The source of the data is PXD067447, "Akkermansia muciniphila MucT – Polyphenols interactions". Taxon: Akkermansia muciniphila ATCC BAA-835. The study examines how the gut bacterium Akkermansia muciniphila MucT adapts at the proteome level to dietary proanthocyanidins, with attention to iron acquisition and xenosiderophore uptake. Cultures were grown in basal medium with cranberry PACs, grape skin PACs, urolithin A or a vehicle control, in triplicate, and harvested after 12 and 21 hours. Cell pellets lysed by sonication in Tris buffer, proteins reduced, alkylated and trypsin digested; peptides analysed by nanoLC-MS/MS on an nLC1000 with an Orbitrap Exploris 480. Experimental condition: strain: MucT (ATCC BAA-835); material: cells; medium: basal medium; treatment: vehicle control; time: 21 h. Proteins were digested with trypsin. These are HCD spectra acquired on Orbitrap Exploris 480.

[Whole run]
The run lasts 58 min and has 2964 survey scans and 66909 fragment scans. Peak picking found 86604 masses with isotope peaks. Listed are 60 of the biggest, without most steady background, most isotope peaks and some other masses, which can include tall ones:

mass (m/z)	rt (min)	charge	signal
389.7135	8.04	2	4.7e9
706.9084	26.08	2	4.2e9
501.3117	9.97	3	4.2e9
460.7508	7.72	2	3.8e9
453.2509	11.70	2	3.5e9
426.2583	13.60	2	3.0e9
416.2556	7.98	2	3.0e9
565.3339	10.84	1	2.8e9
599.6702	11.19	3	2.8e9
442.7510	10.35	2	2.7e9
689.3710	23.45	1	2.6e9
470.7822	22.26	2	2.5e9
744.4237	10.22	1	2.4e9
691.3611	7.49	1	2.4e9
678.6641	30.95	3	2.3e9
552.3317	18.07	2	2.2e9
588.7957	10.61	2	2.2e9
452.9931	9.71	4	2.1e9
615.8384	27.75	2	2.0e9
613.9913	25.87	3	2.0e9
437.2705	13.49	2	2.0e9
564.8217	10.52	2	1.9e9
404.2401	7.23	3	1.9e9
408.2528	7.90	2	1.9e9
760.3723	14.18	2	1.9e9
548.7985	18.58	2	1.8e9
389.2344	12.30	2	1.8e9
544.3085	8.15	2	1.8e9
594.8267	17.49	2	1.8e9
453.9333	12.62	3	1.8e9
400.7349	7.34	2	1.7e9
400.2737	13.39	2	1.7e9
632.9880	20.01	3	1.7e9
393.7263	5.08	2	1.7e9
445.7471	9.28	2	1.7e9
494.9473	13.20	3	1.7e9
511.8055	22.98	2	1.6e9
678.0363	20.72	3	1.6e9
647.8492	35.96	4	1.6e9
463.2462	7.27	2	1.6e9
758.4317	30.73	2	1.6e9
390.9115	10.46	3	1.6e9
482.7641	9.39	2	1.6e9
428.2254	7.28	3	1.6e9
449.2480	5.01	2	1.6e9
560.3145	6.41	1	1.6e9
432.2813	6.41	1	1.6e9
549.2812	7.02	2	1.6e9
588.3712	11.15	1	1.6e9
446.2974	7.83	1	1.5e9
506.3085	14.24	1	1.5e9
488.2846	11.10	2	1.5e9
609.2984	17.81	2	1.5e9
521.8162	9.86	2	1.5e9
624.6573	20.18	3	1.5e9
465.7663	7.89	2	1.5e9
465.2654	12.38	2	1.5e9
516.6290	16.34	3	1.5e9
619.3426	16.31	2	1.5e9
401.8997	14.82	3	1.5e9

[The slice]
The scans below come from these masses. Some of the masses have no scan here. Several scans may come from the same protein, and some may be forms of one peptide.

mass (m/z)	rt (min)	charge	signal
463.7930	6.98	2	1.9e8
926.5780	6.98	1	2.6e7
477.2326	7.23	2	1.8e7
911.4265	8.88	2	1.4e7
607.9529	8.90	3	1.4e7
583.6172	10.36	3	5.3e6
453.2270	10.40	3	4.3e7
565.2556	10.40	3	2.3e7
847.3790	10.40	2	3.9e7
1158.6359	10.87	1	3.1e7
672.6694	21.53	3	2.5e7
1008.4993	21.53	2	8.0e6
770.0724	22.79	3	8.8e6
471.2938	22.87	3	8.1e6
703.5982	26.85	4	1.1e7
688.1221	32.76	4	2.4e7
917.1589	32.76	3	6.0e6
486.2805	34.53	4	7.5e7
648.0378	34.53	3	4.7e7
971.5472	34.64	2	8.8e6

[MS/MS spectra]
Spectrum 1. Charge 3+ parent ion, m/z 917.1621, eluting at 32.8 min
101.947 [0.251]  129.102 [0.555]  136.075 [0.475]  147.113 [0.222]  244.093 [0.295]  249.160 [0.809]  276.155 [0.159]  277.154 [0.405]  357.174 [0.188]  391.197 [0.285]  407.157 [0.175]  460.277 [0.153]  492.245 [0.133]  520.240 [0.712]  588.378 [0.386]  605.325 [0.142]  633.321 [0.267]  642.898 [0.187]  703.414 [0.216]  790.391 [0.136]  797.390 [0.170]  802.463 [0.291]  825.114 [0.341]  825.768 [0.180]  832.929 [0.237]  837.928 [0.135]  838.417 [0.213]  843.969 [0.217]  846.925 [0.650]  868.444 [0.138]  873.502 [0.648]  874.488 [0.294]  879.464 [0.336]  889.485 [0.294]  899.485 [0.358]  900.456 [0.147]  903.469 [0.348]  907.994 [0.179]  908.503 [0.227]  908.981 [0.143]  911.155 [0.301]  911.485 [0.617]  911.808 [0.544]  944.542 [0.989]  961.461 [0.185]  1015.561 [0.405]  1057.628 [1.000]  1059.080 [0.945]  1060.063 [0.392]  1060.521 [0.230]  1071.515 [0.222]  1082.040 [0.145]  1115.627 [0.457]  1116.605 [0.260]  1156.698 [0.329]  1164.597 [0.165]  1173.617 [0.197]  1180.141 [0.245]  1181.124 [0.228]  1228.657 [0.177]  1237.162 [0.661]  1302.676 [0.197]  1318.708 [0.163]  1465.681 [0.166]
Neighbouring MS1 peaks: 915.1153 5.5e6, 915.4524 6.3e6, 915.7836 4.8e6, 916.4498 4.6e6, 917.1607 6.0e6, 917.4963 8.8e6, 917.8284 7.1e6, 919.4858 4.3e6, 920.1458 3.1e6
Fragment matches: 147.113 [y1 +K] | 276.155 [y2 +E] | 460.277 [y4 +AL] | 588.378 [y5 +K] | 802.463 [y7 +VD] | 873.502 [y8 +A] | 944.542 [y9 +A] | 1057.628 [y10 +I] | 1156.698 [y11 +V] | 642.898 [y12++ +K] | 843.969 [y16++] | 1015.561 [y19++ +SQK] | 1059.080 [y20++ +S] | 1115.627 [y21++ +L] | 1180.141 [y22++ +E] | 1237.162 [y23++ +N] | 825.114 [y23+++] | 1318.708 [y24++ +Y] | 879.464 [y24+++] | 277.154 [b2 +IY] | 391.197 [b3 +N] | 520.240 [b4 +E] | 633.321 [b5 +L] | 1164.597 [b10] | 1465.681 [b13 +GED] | 797.390 [b14++ +K] | 846.925 [b15++ +V] | 903.469 [b16++ +I] | 1181.124 [b22++] | 129.102 [y1-H2O] | 837.928 [b15-H2O++] | 838.417 [b15-NH3++] | 1228.657 [b23-H2O++] | 249.160 [a2] | 492.245 [a4] | 911.155 [prec-H2O+++] | 911.485 [prec-NH3+++] | 244.093 [internal NE] | 357.174 [internal NEL] | 407.157 [internal YNE] | 136.075 [imm. Y]
Putative peptide: IYNELSSQKTGEDKVIAAVDKALEK (prob. 99%)
From: Uncharacterized protein (Amuc_0126, B2ULS6)

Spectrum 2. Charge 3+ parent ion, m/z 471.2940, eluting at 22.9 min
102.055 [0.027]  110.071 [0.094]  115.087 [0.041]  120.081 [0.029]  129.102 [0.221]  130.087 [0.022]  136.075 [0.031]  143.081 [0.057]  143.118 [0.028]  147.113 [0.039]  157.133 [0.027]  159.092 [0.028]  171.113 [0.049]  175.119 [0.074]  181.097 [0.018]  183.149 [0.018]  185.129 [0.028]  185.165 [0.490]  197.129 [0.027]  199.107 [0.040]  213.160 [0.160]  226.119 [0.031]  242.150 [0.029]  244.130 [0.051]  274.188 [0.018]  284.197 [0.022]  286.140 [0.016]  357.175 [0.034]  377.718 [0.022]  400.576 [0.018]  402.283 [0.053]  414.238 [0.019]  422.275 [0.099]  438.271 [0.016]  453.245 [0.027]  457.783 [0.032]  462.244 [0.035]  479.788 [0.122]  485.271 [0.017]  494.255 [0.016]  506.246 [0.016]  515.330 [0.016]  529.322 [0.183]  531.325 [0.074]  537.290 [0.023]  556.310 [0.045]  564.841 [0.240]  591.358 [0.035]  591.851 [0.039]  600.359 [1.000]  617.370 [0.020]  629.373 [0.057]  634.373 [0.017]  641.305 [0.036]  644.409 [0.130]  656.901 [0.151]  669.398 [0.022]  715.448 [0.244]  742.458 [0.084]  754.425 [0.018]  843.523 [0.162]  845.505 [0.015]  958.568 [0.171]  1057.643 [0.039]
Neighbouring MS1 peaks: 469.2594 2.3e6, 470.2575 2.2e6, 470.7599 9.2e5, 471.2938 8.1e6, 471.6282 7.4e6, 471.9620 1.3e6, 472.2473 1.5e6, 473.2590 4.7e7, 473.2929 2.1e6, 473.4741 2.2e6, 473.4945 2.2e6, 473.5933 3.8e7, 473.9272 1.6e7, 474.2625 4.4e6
Fragment matches: 175.119 [y1 +R] | 274.188 [y2 +V] | 402.283 [y3 +K] | 531.325 [y4 +E] | 644.409 [y5 +L] | 715.448 [y6 +A] | 422.275 [y7++ +K] | 958.568 [y8 +D] | 479.788 [y8++] | 1057.643 [y9 +V] | 529.322 [y9++] | 564.841 [y10++ +A] | 600.359 [y11++ +A] | 400.576 [y11+++] | 656.901 [y12++ +I] | 438.271 [y12+++] | 213.160 [b2 +VI] | 284.197 [b3 +A] | 591.358 [y11-H2O++] | 591.851 [y11-NH3++] | 185.165 [a2] | 115.087 [internal AA-CO] | 143.081 [internal AA] | 143.118 [internal AV-CO] | 157.133 [internal IA-CO] | 171.113 [internal AV] | 185.129 [internal IA] | 242.150 [internal AAV] | 244.130 [internal DK] | 286.140 [internal AVD] | 357.175 [internal AAVD] | 414.238 [internal AVDK] | 102.055 [imm. E]
Putative peptide: VIAAVDKALEKVR (prob. 99%)
From: Uncharacterized protein (Amuc_0126, B2ULS6)

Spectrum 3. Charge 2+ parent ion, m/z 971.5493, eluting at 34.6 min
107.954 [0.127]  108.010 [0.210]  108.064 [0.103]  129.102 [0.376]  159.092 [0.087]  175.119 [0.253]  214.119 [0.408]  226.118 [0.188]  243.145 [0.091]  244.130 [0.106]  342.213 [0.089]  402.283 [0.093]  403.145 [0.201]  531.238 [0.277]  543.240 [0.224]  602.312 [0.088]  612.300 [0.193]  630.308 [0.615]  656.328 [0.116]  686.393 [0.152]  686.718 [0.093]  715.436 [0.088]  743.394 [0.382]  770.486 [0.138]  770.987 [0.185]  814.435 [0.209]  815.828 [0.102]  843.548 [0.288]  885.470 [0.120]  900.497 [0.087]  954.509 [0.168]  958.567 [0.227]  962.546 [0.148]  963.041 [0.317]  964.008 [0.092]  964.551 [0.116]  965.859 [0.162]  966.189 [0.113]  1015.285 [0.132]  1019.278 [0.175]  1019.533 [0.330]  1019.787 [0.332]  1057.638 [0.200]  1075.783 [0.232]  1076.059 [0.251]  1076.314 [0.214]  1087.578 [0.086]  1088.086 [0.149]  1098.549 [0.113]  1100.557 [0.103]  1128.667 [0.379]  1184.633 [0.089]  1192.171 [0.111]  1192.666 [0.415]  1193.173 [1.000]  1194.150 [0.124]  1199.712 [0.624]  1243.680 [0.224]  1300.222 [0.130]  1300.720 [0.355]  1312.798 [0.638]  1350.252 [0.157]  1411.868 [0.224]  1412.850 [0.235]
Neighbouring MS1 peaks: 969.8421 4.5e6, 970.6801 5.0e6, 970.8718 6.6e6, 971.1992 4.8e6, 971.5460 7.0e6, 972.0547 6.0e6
Compared with scan 2, this peptide measures about 530.22 Da heavier. Shared peaks include scan 2's y1, y3, y8 and y9. Shifted by that mass: scan 2's b2 to 743.394 (b7 here), b3 to 814.435 (b8 here).
Fragment matches: 175.119 [y1 +R] | 402.283 [y3 +KV] | 843.548 [y7] | 958.567 [y8 +D] | 1057.638 [y9 +V] | 1128.667 [y10 +A] | 1199.712 [y11 +A] | 1312.798 [y12 +I] | 1411.868 [y13 +V] | 770.486 [y14++ +K] | 403.145 [b4] | 531.238 [b5 +K] | 630.308 [b6 +V] | 743.394 [b7 +I] | 814.435 [b8 +A] | 885.470 [b9 +A] | 612.300 [b6-H2O] | 602.312 [a6] | 962.546 [prec-H2O++] | 963.041 [prec-NH3++] | 770.987 [y14++ M+1]
Putative peptide: TGEDKVIAAVDKALEKVR (prob. 99%)
From: Uncharacterized protein (Amuc_0126, B2ULS6)

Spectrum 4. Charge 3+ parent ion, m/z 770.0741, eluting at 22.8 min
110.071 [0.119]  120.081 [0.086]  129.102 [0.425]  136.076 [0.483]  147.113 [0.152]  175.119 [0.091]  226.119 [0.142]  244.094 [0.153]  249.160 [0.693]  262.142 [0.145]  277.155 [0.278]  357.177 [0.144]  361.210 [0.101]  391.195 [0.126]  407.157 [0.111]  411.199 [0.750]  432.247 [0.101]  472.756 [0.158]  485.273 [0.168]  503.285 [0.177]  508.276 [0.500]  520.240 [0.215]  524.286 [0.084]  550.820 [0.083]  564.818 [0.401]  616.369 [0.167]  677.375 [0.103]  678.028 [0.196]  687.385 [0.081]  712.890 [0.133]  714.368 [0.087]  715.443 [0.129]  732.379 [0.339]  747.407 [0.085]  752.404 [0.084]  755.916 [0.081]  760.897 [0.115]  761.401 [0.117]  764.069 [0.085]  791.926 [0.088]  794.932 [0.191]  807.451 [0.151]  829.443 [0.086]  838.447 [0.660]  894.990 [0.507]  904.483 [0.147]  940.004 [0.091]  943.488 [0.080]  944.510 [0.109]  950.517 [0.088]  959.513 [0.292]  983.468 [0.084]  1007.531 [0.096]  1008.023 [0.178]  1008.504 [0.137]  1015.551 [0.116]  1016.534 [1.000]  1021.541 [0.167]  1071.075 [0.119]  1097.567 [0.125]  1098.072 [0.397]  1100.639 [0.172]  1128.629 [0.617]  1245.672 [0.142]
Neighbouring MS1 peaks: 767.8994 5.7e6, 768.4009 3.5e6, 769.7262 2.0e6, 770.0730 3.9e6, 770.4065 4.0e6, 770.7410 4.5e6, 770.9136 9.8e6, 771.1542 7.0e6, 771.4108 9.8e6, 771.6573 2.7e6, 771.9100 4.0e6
Relative to scan 1, the neutral mass is about 441.26 Da lighter. Shared peaks include that scan's b2, b3, b4 and y1. Moved by the same mass, divided by the ion's charge: that scan's y8 to 432.247 (y4 here), y9 to 503.285 (y5 here), y10 to 616.369 (y6 here), y11 to 715.443 (y7 here), y19++ to 794.932 (y15++ here).
Fragment matches: 147.113 [y1 +K] | 262.142 [y2 +D] | 361.210 [y3 +V] | 432.247 [y4 +A] | 503.285 [y5 +A] | 616.369 [y6 +I] | 715.443 [y7 +V] | 1245.672 [y12] | 687.385 [y13++ +K] | 794.932 [y15++ +SQ] | 838.447 [y16++ +S] | 894.990 [y17++ +L] | 959.513 [y18++ +E] | 1016.534 [y19++ +N] | 678.028 [y19+++] | 1098.072 [y20++ +Y] | 732.379 [y20+++] | 277.155 [b2 +IY] | 391.195 [b3 +N] | 520.240 [b4 +E] | 129.102 [y1-H2O] | 485.273 [y5-H2O] | 829.443 [y16-H2O++] | 950.517 [y18-H2O++] | 1007.531 [y19-H2O++] | 1008.023 [y19-NH3++] | 249.160 [a2] | 764.069 [prec-H2O+++] | 244.094 [internal NE] | 357.177 [internal NEL] | 407.157 [internal YNE] | 136.076 [imm. Y]
Putative peptide: IYNELSSQKTGEDKVIAAVDK (prob. 99%)
From: Uncharacterized protein (Amuc_0126, B2ULS6)

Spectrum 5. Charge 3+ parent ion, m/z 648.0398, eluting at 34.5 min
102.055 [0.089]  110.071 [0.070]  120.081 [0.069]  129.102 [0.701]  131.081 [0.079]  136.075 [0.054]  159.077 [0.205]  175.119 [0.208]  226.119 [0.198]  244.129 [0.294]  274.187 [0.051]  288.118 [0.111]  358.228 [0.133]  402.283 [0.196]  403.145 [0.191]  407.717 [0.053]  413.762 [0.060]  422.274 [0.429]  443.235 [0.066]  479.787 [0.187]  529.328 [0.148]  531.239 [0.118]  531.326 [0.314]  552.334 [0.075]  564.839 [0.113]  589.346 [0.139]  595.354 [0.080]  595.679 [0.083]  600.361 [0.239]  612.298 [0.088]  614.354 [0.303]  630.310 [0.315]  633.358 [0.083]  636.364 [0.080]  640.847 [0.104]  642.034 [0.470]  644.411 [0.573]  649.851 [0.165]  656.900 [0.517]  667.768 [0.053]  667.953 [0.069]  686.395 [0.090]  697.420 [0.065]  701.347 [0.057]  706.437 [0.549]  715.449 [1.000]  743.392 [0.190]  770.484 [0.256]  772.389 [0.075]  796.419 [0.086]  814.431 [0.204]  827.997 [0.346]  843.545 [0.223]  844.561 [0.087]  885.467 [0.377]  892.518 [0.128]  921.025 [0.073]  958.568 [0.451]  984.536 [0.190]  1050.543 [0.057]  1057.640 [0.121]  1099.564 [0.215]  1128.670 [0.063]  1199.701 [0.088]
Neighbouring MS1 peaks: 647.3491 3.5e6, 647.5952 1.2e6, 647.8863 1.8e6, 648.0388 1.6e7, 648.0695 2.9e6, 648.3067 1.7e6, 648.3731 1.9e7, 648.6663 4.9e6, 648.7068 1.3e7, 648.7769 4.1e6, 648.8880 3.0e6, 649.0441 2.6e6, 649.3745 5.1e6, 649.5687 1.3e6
Same neutral mass as scan 3, in a different charge state and at about the same time. The peaks in common include that scan's y1, y3, y7, y8, y9, y10, y11 and y14++.
Fragment matches: 175.119 [y1 +R] | 274.187 [y2 +V] | 402.283 [y3 +K] | 531.326 [y4 +E] | 644.411 [y5 +L] | 715.449 [y6 +A] | 358.228 [y6++] | 843.545 [y7 +K] | 422.274 [y7++] | 958.568 [y8 +D] | 479.787 [y8++] | 1057.640 [y9 +V] | 529.328 [y9++] | 1128.670 [y10 +A] | 564.839 [y10++] | 1199.701 [y11 +A] | 600.361 [y11++] | 656.900 [y12++ +I] | 706.437 [y13++ +V] | 770.484 [y14++ +K] | 827.997 [y15++ +D] | 552.334 [y15+++] | 892.518 [y16++ +E] | 921.025 [y17++ +G] | 614.354 [y17+++] | 159.077 [b2 +TG] | 288.118 [b3 +E] | 403.145 [b4 +D] | 531.239 [b5 +K] | 630.310 [b6 +V] | 743.392 [b7 +I] | 814.431 [b8 +A] | 407.717 [b8++] | 885.467 [b9 +A] | 443.235 [b9++] | 984.536 [b10 +V] | 1099.564 [b11 +D] | 649.851 [b13++ +KA] | 413.762 [y7-NH3++] | 612.298 [b6-H2O] | 796.419 [b8-H2O] | 640.847 [b13-H2O++] | 131.081 [a2] | 642.034 [prec-H2O+++] | 244.129 [internal DK] | 102.055 [imm. E]
Putative peptide: TGEDKVIAAVDKALEKVR (prob. 99%)
From: Uncharacterized protein (Amuc_0126, B2ULS6)

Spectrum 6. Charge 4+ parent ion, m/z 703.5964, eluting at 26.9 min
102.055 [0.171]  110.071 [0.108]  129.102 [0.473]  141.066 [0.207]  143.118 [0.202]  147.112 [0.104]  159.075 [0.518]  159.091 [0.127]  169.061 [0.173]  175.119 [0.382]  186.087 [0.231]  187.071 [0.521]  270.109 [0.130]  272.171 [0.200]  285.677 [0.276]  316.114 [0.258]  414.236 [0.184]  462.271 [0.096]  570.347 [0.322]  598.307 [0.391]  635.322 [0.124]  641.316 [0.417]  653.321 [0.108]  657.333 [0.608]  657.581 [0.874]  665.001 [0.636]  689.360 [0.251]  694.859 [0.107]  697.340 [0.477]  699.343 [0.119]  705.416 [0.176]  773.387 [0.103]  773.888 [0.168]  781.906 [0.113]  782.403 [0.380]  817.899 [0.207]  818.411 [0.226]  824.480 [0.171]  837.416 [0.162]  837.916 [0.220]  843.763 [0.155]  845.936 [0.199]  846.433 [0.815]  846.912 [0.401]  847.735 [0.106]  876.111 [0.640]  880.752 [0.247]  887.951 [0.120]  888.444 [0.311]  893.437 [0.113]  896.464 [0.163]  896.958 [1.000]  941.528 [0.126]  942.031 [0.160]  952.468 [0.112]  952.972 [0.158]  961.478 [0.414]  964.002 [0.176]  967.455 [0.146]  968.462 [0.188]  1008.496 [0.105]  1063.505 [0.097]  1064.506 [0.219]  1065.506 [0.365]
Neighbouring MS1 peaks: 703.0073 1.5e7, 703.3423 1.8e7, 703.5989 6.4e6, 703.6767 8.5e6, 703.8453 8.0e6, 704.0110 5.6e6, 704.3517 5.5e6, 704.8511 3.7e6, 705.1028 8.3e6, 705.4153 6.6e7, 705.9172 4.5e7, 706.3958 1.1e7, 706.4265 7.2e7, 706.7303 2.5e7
Fragment matches: 147.112 [y1 +K] | 968.462 [y8] | 1008.496 [y17++] | 843.763 [y23+++] | 876.111 [y24+++ +P] | 657.333 [y24++++] | 186.087 [b2 +AN] | 129.102 [y1-H2O] | 1064.506 [y9-NH3] | 169.061 [b2-NH3] | 699.343 [prec-NH3++++] | 102.055 [imm. E] | 657.581 [y24++++ M+1]
Putative peptide: ANPGDAAAKADYEAKEKIYNELSSQK (prob. 60%)
From: Uncharacterized protein (Amuc_0126, B2ULS6), if the peptide is right

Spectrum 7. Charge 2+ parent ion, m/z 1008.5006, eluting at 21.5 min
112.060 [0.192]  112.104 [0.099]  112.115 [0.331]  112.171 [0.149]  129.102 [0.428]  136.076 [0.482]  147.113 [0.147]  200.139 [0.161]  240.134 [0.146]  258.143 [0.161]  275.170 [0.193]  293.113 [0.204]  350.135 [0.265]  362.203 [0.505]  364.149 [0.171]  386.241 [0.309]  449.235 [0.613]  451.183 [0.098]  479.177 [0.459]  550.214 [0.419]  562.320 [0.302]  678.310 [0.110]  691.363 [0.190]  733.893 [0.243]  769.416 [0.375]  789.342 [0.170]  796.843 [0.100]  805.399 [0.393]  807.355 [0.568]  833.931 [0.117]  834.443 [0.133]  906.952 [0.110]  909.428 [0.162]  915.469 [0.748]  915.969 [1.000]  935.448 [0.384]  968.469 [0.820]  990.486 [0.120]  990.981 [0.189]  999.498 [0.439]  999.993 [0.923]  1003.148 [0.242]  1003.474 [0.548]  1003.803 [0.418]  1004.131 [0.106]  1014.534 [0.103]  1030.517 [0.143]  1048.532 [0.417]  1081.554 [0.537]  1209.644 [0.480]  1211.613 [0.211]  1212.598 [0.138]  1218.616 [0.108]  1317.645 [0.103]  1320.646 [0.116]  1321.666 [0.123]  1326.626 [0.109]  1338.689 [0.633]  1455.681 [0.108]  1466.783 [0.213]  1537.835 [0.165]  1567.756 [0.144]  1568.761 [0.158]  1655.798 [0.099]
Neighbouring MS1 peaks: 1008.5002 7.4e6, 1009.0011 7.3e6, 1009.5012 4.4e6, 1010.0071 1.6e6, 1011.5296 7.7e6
Fragment matches: 147.113 [y1 +K] | 275.170 [y2 +Q] | 362.203 [y3 +S] | 449.235 [y4 +S] | 562.320 [y5 +L] | 691.363 [y6 +E] | 805.399 [y7 +N] | 968.469 [y8 +Y] | 1081.554 [y9 +I] | 1209.644 [y10 +K] | 1338.689 [y11 +E] | 1466.783 [y12 +K] | 733.893 [y12++] | 1537.835 [y13 +A] | 769.416 [y13++] | 833.931 [y14++ +E] | 915.469 [y15++ +Y] | 350.135 [b3 +ADY] | 479.177 [b4 +E] | 550.214 [b5 +A] | 678.310 [b6 +K] | 807.355 [b7 +E] | 935.448 [b8 +K] | 1048.532 [b9 +I] | 1567.756 [b13] | 129.102 [y1-H2O] | 258.143 [y2-NH3] | 1321.666 [y11-NH3] | 906.952 [y15-NH3++] | 789.342 [b7-H2O] | 1030.517 [b9-H2O] | 451.183 [a4] | 999.498 [prec-H2O++] | 999.993 [prec-NH3++] | 200.139 [internal AK] | 293.113 [internal YE] | 364.149 [internal YEA] | 386.241 [internal KEK] | 136.076 [imm. Y] | 915.969 [y15++ M+1] | 1568.761 [b13 M+1]
Putative peptide: ADYEAKEKIYNELSSQK (prob. 99%)
From: Uncharacterized protein (Amuc_0126, B2ULS6)

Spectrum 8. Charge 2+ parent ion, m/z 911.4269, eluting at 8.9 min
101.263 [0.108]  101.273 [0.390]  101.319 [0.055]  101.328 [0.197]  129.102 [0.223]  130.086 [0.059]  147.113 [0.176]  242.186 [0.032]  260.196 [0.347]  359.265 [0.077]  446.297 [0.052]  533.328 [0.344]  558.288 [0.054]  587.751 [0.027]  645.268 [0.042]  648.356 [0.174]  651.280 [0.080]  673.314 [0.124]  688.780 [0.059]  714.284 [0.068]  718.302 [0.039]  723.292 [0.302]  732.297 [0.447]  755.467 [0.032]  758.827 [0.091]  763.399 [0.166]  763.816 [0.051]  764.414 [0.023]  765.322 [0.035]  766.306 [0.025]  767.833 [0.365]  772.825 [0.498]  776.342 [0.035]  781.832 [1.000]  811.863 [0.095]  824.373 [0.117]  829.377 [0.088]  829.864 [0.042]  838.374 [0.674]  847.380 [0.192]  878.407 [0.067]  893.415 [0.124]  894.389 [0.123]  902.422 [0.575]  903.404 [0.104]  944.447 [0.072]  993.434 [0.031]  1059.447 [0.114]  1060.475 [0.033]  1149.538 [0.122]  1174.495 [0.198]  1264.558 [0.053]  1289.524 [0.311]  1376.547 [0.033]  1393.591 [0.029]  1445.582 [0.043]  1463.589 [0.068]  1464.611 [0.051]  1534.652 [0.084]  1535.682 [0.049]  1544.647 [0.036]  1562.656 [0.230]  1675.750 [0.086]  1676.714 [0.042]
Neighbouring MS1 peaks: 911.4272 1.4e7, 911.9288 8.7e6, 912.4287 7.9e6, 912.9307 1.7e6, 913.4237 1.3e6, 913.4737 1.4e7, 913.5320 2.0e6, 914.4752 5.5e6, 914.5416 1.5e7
Fragment matches: 147.113 [y1 +K] | 260.196 [y2 +I] | 359.265 [y3 +V] | 446.297 [y4 +S] | 533.328 [y5 +S] | 648.356 [y6 +D] | 878.407 [y8 +DD] | 993.434 [y9 +D] | 1149.538 [y10 +R] | 1264.558 [y11 +D] | 776.342 [y14++ +SAE] | 811.863 [y15++ +A] | 847.380 [y16++ +A] | 558.288 [b6] | 673.314 [b7 +D] | 944.447 [b9 +RD] | 1174.495 [b11 +DD] | 587.751 [b11++] | 1289.524 [b12 +D] | 645.268 [b12++] | 1376.547 [b13 +S] | 688.780 [b13++] | 1463.589 [b14 +S] | 732.297 [b14++] | 1562.656 [b15 +V] | 781.832 [b15++] | 1675.750 [b16 +I] | 838.374 [b16++] | 129.102 [y1-H2O] | 130.086 [y1-NH3] | 242.186 [y2-H2O] | 1534.652 [y14-NH3] | 767.833 [y14-NH3++] | 1676.714 [y16-NH3] | 1445.582 [b14-H2O] | 723.292 [b14-H2O++] | 1544.647 [b15-H2O] | 772.825 [b15-H2O++] | 829.864 [b16-NH3++] | 902.422 [prec-H2O++]
Putative peptide: KAASAEDRDDDDSSVIK (prob. 99%)
From: Uncharacterized protein (Amuc_0126, B2ULS6)

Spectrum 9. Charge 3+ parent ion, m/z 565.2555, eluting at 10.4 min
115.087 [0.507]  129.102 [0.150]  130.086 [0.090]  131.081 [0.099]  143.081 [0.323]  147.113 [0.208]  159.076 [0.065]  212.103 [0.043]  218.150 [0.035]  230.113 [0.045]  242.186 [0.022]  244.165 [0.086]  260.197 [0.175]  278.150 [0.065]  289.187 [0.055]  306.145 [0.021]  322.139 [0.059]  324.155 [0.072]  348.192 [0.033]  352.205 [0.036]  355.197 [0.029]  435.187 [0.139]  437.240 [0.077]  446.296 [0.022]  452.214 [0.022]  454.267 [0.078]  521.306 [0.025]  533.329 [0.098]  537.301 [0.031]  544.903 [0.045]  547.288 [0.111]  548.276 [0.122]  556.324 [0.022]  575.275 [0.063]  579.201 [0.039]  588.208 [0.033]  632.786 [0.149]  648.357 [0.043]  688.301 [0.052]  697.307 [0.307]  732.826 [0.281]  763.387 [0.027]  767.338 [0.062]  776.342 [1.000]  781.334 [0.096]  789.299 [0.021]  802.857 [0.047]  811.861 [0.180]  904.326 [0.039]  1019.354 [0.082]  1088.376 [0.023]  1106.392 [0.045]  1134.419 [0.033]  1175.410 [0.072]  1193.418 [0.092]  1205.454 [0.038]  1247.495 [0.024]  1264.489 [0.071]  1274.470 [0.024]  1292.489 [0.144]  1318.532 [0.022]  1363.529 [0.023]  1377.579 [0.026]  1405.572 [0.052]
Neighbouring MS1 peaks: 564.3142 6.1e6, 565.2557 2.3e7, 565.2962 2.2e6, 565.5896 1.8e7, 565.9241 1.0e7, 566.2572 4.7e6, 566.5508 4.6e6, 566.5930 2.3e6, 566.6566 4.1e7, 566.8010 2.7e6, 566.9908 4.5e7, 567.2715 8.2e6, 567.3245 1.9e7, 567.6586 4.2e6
Relative to scan 8, the neutral mass is about 128.09 Da lighter. Recurring here: scan 8's y1, y2, y4, y5, y6, y14++ and y15++.
Fragment matches: 147.113 [y1 +K] | 260.197 [y2 +I] | 446.296 [y4 +SV] | 533.329 [y5 +S] | 648.357 [y6 +D] | 763.387 [y7 +D] | 575.275 [y10++ +RDD] | 632.786 [y11++ +D] | 697.307 [y12++ +E] | 732.826 [y13++ +A] | 776.342 [y14++ +S] | 811.861 [y15++ +A] | 143.081 [b2 +AA] | 230.113 [b3 +S] | 129.102 [y1-H2O] | 130.086 [y1-NH3] | 242.186 [y2-H2O] | 688.301 [y12-H2O++] | 767.338 [y14-H2O++] | 802.857 [y15-H2O++] | 212.103 [b3-H2O] | 115.087 [a2] | 131.081 [internal AS-CO] | 159.076 [internal AS]
Putative peptide: AASAEDRDDDDSSVIK (prob. 99%)
From: Uncharacterized protein (Amuc_0126, B2ULS6)

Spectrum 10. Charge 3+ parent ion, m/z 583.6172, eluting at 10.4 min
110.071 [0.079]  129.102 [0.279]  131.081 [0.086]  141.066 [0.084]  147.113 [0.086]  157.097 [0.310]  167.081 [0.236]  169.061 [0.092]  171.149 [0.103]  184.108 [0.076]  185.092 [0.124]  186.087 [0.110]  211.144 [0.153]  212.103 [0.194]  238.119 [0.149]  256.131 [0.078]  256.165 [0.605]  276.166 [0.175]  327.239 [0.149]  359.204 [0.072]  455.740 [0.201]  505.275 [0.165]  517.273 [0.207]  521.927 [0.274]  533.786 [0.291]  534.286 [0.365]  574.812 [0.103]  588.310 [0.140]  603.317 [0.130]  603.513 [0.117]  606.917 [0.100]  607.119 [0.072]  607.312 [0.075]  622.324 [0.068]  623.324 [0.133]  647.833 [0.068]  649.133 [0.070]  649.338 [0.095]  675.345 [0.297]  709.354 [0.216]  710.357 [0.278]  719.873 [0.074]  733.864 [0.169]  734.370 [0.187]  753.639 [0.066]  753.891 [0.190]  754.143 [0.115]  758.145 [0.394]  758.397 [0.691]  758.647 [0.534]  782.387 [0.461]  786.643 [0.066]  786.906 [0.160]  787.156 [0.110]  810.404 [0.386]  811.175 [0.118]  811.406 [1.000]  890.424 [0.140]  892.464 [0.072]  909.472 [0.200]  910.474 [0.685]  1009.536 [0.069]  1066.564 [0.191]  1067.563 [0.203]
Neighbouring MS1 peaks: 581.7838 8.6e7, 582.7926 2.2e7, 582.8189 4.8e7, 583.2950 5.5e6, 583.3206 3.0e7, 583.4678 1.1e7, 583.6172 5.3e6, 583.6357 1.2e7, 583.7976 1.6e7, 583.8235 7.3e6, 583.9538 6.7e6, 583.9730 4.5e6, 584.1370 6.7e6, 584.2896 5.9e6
Fragment matches: 147.113 [y1 +K] | 647.833 [y12++] | 733.864 [y14++ +GD] | 782.387 [y15++ +P] | 521.927 [y15+++] | 186.087 [b2 +AN] | 129.102 [y1-H2O] | 603.317 [y11-H2O++] | 169.061 [b2-NH3] | 734.370 [y14++ M+1]
Putative peptide: ANPGDAAAKADYEAKEK (prob. 90%)
From: Uncharacterized protein (Amuc_0126, B2ULS6)
Another precursor seems to contribute: VGVVTSTKMDK [z=2] - 157.097 [b2] | 256.165 [b3] | 622.324 [y5] | 709.354 [y6] | 810.404 [y7] | 909.472 [y8]

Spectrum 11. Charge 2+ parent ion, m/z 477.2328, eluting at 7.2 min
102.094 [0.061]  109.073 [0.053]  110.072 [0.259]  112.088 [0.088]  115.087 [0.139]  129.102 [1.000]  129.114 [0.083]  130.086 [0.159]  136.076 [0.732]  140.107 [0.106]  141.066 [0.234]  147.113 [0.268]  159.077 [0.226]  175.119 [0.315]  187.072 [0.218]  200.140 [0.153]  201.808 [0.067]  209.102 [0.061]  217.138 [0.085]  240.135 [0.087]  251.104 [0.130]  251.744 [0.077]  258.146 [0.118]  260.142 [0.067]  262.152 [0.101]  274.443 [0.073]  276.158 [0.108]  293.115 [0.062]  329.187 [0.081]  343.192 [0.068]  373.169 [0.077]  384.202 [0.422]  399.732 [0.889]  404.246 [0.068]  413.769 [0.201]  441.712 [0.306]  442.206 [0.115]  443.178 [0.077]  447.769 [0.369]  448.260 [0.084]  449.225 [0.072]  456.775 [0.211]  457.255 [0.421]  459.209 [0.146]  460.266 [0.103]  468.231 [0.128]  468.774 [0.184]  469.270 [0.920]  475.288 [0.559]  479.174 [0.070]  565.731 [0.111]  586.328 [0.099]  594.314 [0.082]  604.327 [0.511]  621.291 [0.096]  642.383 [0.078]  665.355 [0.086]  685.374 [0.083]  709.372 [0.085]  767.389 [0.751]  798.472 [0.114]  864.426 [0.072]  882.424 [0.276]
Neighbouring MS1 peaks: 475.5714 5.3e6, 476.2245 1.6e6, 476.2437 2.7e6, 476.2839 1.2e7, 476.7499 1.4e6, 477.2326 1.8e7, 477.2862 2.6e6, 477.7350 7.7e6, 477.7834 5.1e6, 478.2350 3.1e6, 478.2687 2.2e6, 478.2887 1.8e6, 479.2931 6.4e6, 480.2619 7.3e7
Compared with scan 7, the neutral mass is about 1062.54 Da lighter. Recurring here: that scan's b4 and y1. Shifted by that mass, divided by the ion's charge: that scan's y11 to 276.158 (y2 here), y12 to 404.246 (y3 here), y13 to 475.288 (y4 here), y15++ to 384.202 (y6++ here).
Fragment matches: 147.113 [y1 +K] | 276.158 [y2 +E] | 404.246 [y3 +K] | 475.288 [y4 +A] | 604.327 [y5 +E] | 767.389 [y6 +Y] | 384.202 [y6++] | 882.424 [y7 +D] | 441.712 [y7++] | 187.072 [b2 +AD] | 479.174 [b4 +YE] | 129.102 [y1-H2O] | 130.086 [y1-NH3] | 258.146 [y2-H2O] | 586.328 [y5-H2O] | 864.426 [y7-H2O] | 159.077 [a2] | 468.231 [prec-H2O++] | 136.076 [imm. Y]
Putative peptide: ADYEAKEK (prob. 99%)
From: Uncharacterized protein (Amuc_0126, B2ULS6)

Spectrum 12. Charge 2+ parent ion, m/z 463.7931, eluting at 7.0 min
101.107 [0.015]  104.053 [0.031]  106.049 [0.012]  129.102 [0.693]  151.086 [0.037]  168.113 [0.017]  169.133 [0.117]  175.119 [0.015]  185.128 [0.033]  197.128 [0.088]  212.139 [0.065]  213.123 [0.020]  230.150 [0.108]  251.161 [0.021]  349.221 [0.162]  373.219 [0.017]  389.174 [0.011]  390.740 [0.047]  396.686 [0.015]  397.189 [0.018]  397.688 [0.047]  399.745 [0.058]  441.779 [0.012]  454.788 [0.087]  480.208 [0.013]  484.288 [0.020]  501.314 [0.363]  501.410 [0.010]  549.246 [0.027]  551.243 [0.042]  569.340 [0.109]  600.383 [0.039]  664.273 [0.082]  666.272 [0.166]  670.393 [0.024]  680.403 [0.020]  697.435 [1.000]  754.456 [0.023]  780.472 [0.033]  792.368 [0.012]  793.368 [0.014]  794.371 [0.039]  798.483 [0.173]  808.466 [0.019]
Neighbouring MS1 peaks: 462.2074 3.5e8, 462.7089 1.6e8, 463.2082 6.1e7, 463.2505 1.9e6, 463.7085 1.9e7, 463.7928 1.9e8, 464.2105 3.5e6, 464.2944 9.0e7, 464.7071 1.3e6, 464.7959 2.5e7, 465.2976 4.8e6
Fragment matches: 501.314 [y4] | 251.161 [y4++] | 600.383 [y5 +V] | 697.435 [y6 +P] | 349.221 [y6++] | 798.483 [y7 +T] | 399.745 [y7++] | 230.150 [b2 +KT] | 780.472 [b7] | 390.740 [b7++] | 129.102 [y1-H2O] | 484.288 [y4-NH3] | 680.403 [y6-NH3] | 212.139 [b2-H2O] | 213.123 [b2-NH3] | 101.107 [a1] | 454.788 [prec-H2O++] | 169.133 [internal PV-CO] | 197.128 [internal PV]
Putative peptide: KTPVPTRK (prob. 99%)
From: Uncharacterized protein (Amuc_0126, B2ULS6)

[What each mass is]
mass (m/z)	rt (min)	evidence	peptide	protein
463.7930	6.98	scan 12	KTPVPTRK	Uncharacterized protein (B2ULS6)
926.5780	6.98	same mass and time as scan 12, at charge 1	KTPVPTRK	Uncharacterized protein (B2ULS6)
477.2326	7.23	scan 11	ADYEAKEK	Uncharacterized protein (B2ULS6)
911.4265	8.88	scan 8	KAASAEDRDDDDSSVIK	Uncharacterized protein (B2ULS6)
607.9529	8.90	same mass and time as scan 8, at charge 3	KAASAEDRDDDDSSVIK	Uncharacterized protein (B2ULS6)
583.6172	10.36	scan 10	ANPGDAAAKADYEAKEK	Uncharacterized protein (B2ULS6)
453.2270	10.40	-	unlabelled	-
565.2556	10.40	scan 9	AASAEDRDDDDSSVIK	Uncharacterized protein (B2ULS6)
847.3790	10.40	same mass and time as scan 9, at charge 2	AASAEDRDDDDSSVIK	Uncharacterized protein (B2ULS6)
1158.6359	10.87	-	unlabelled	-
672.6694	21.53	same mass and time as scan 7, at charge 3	ADYEAKEKIYNELSSQK	Uncharacterized protein (B2ULS6)
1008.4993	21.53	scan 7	ADYEAKEKIYNELSSQK	Uncharacterized protein (B2ULS6)
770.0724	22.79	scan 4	IYNELSSQKTGEDKVIAAVDK	Uncharacterized protein (B2ULS6)
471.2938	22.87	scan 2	VIAAVDKALEKVR	Uncharacterized protein (B2ULS6)
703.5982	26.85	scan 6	ANPGDAAAKADYEAKEKIYNELSSQK (uncertain)	Uncharacterized protein (B2ULS6), if the peptide is right
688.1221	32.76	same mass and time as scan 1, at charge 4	IYNELSSQKTGEDKVIAAVDKALEK	Uncharacterized protein (B2ULS6)
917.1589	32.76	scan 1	IYNELSSQKTGEDKVIAAVDKALEK	Uncharacterized protein (B2ULS6)
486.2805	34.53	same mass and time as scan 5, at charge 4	TGEDKVIAAVDKALEKVR	Uncharacterized protein (B2ULS6)
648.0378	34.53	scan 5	TGEDKVIAAVDKALEKVR	Uncharacterized protein (B2ULS6)
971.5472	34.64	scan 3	TGEDKVIAAVDKALEKVR	Uncharacterized protein (B2ULS6)

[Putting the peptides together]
- Scans 1, 2, 3, 4, 5, 7, 8, 9, 10, 11 and 12: 10 peptides of Uncharacterized protein (Amuc_0126, B2ULS6). These scans cover residues 700-767 of its 769 residues. Scan 6 may belong here too.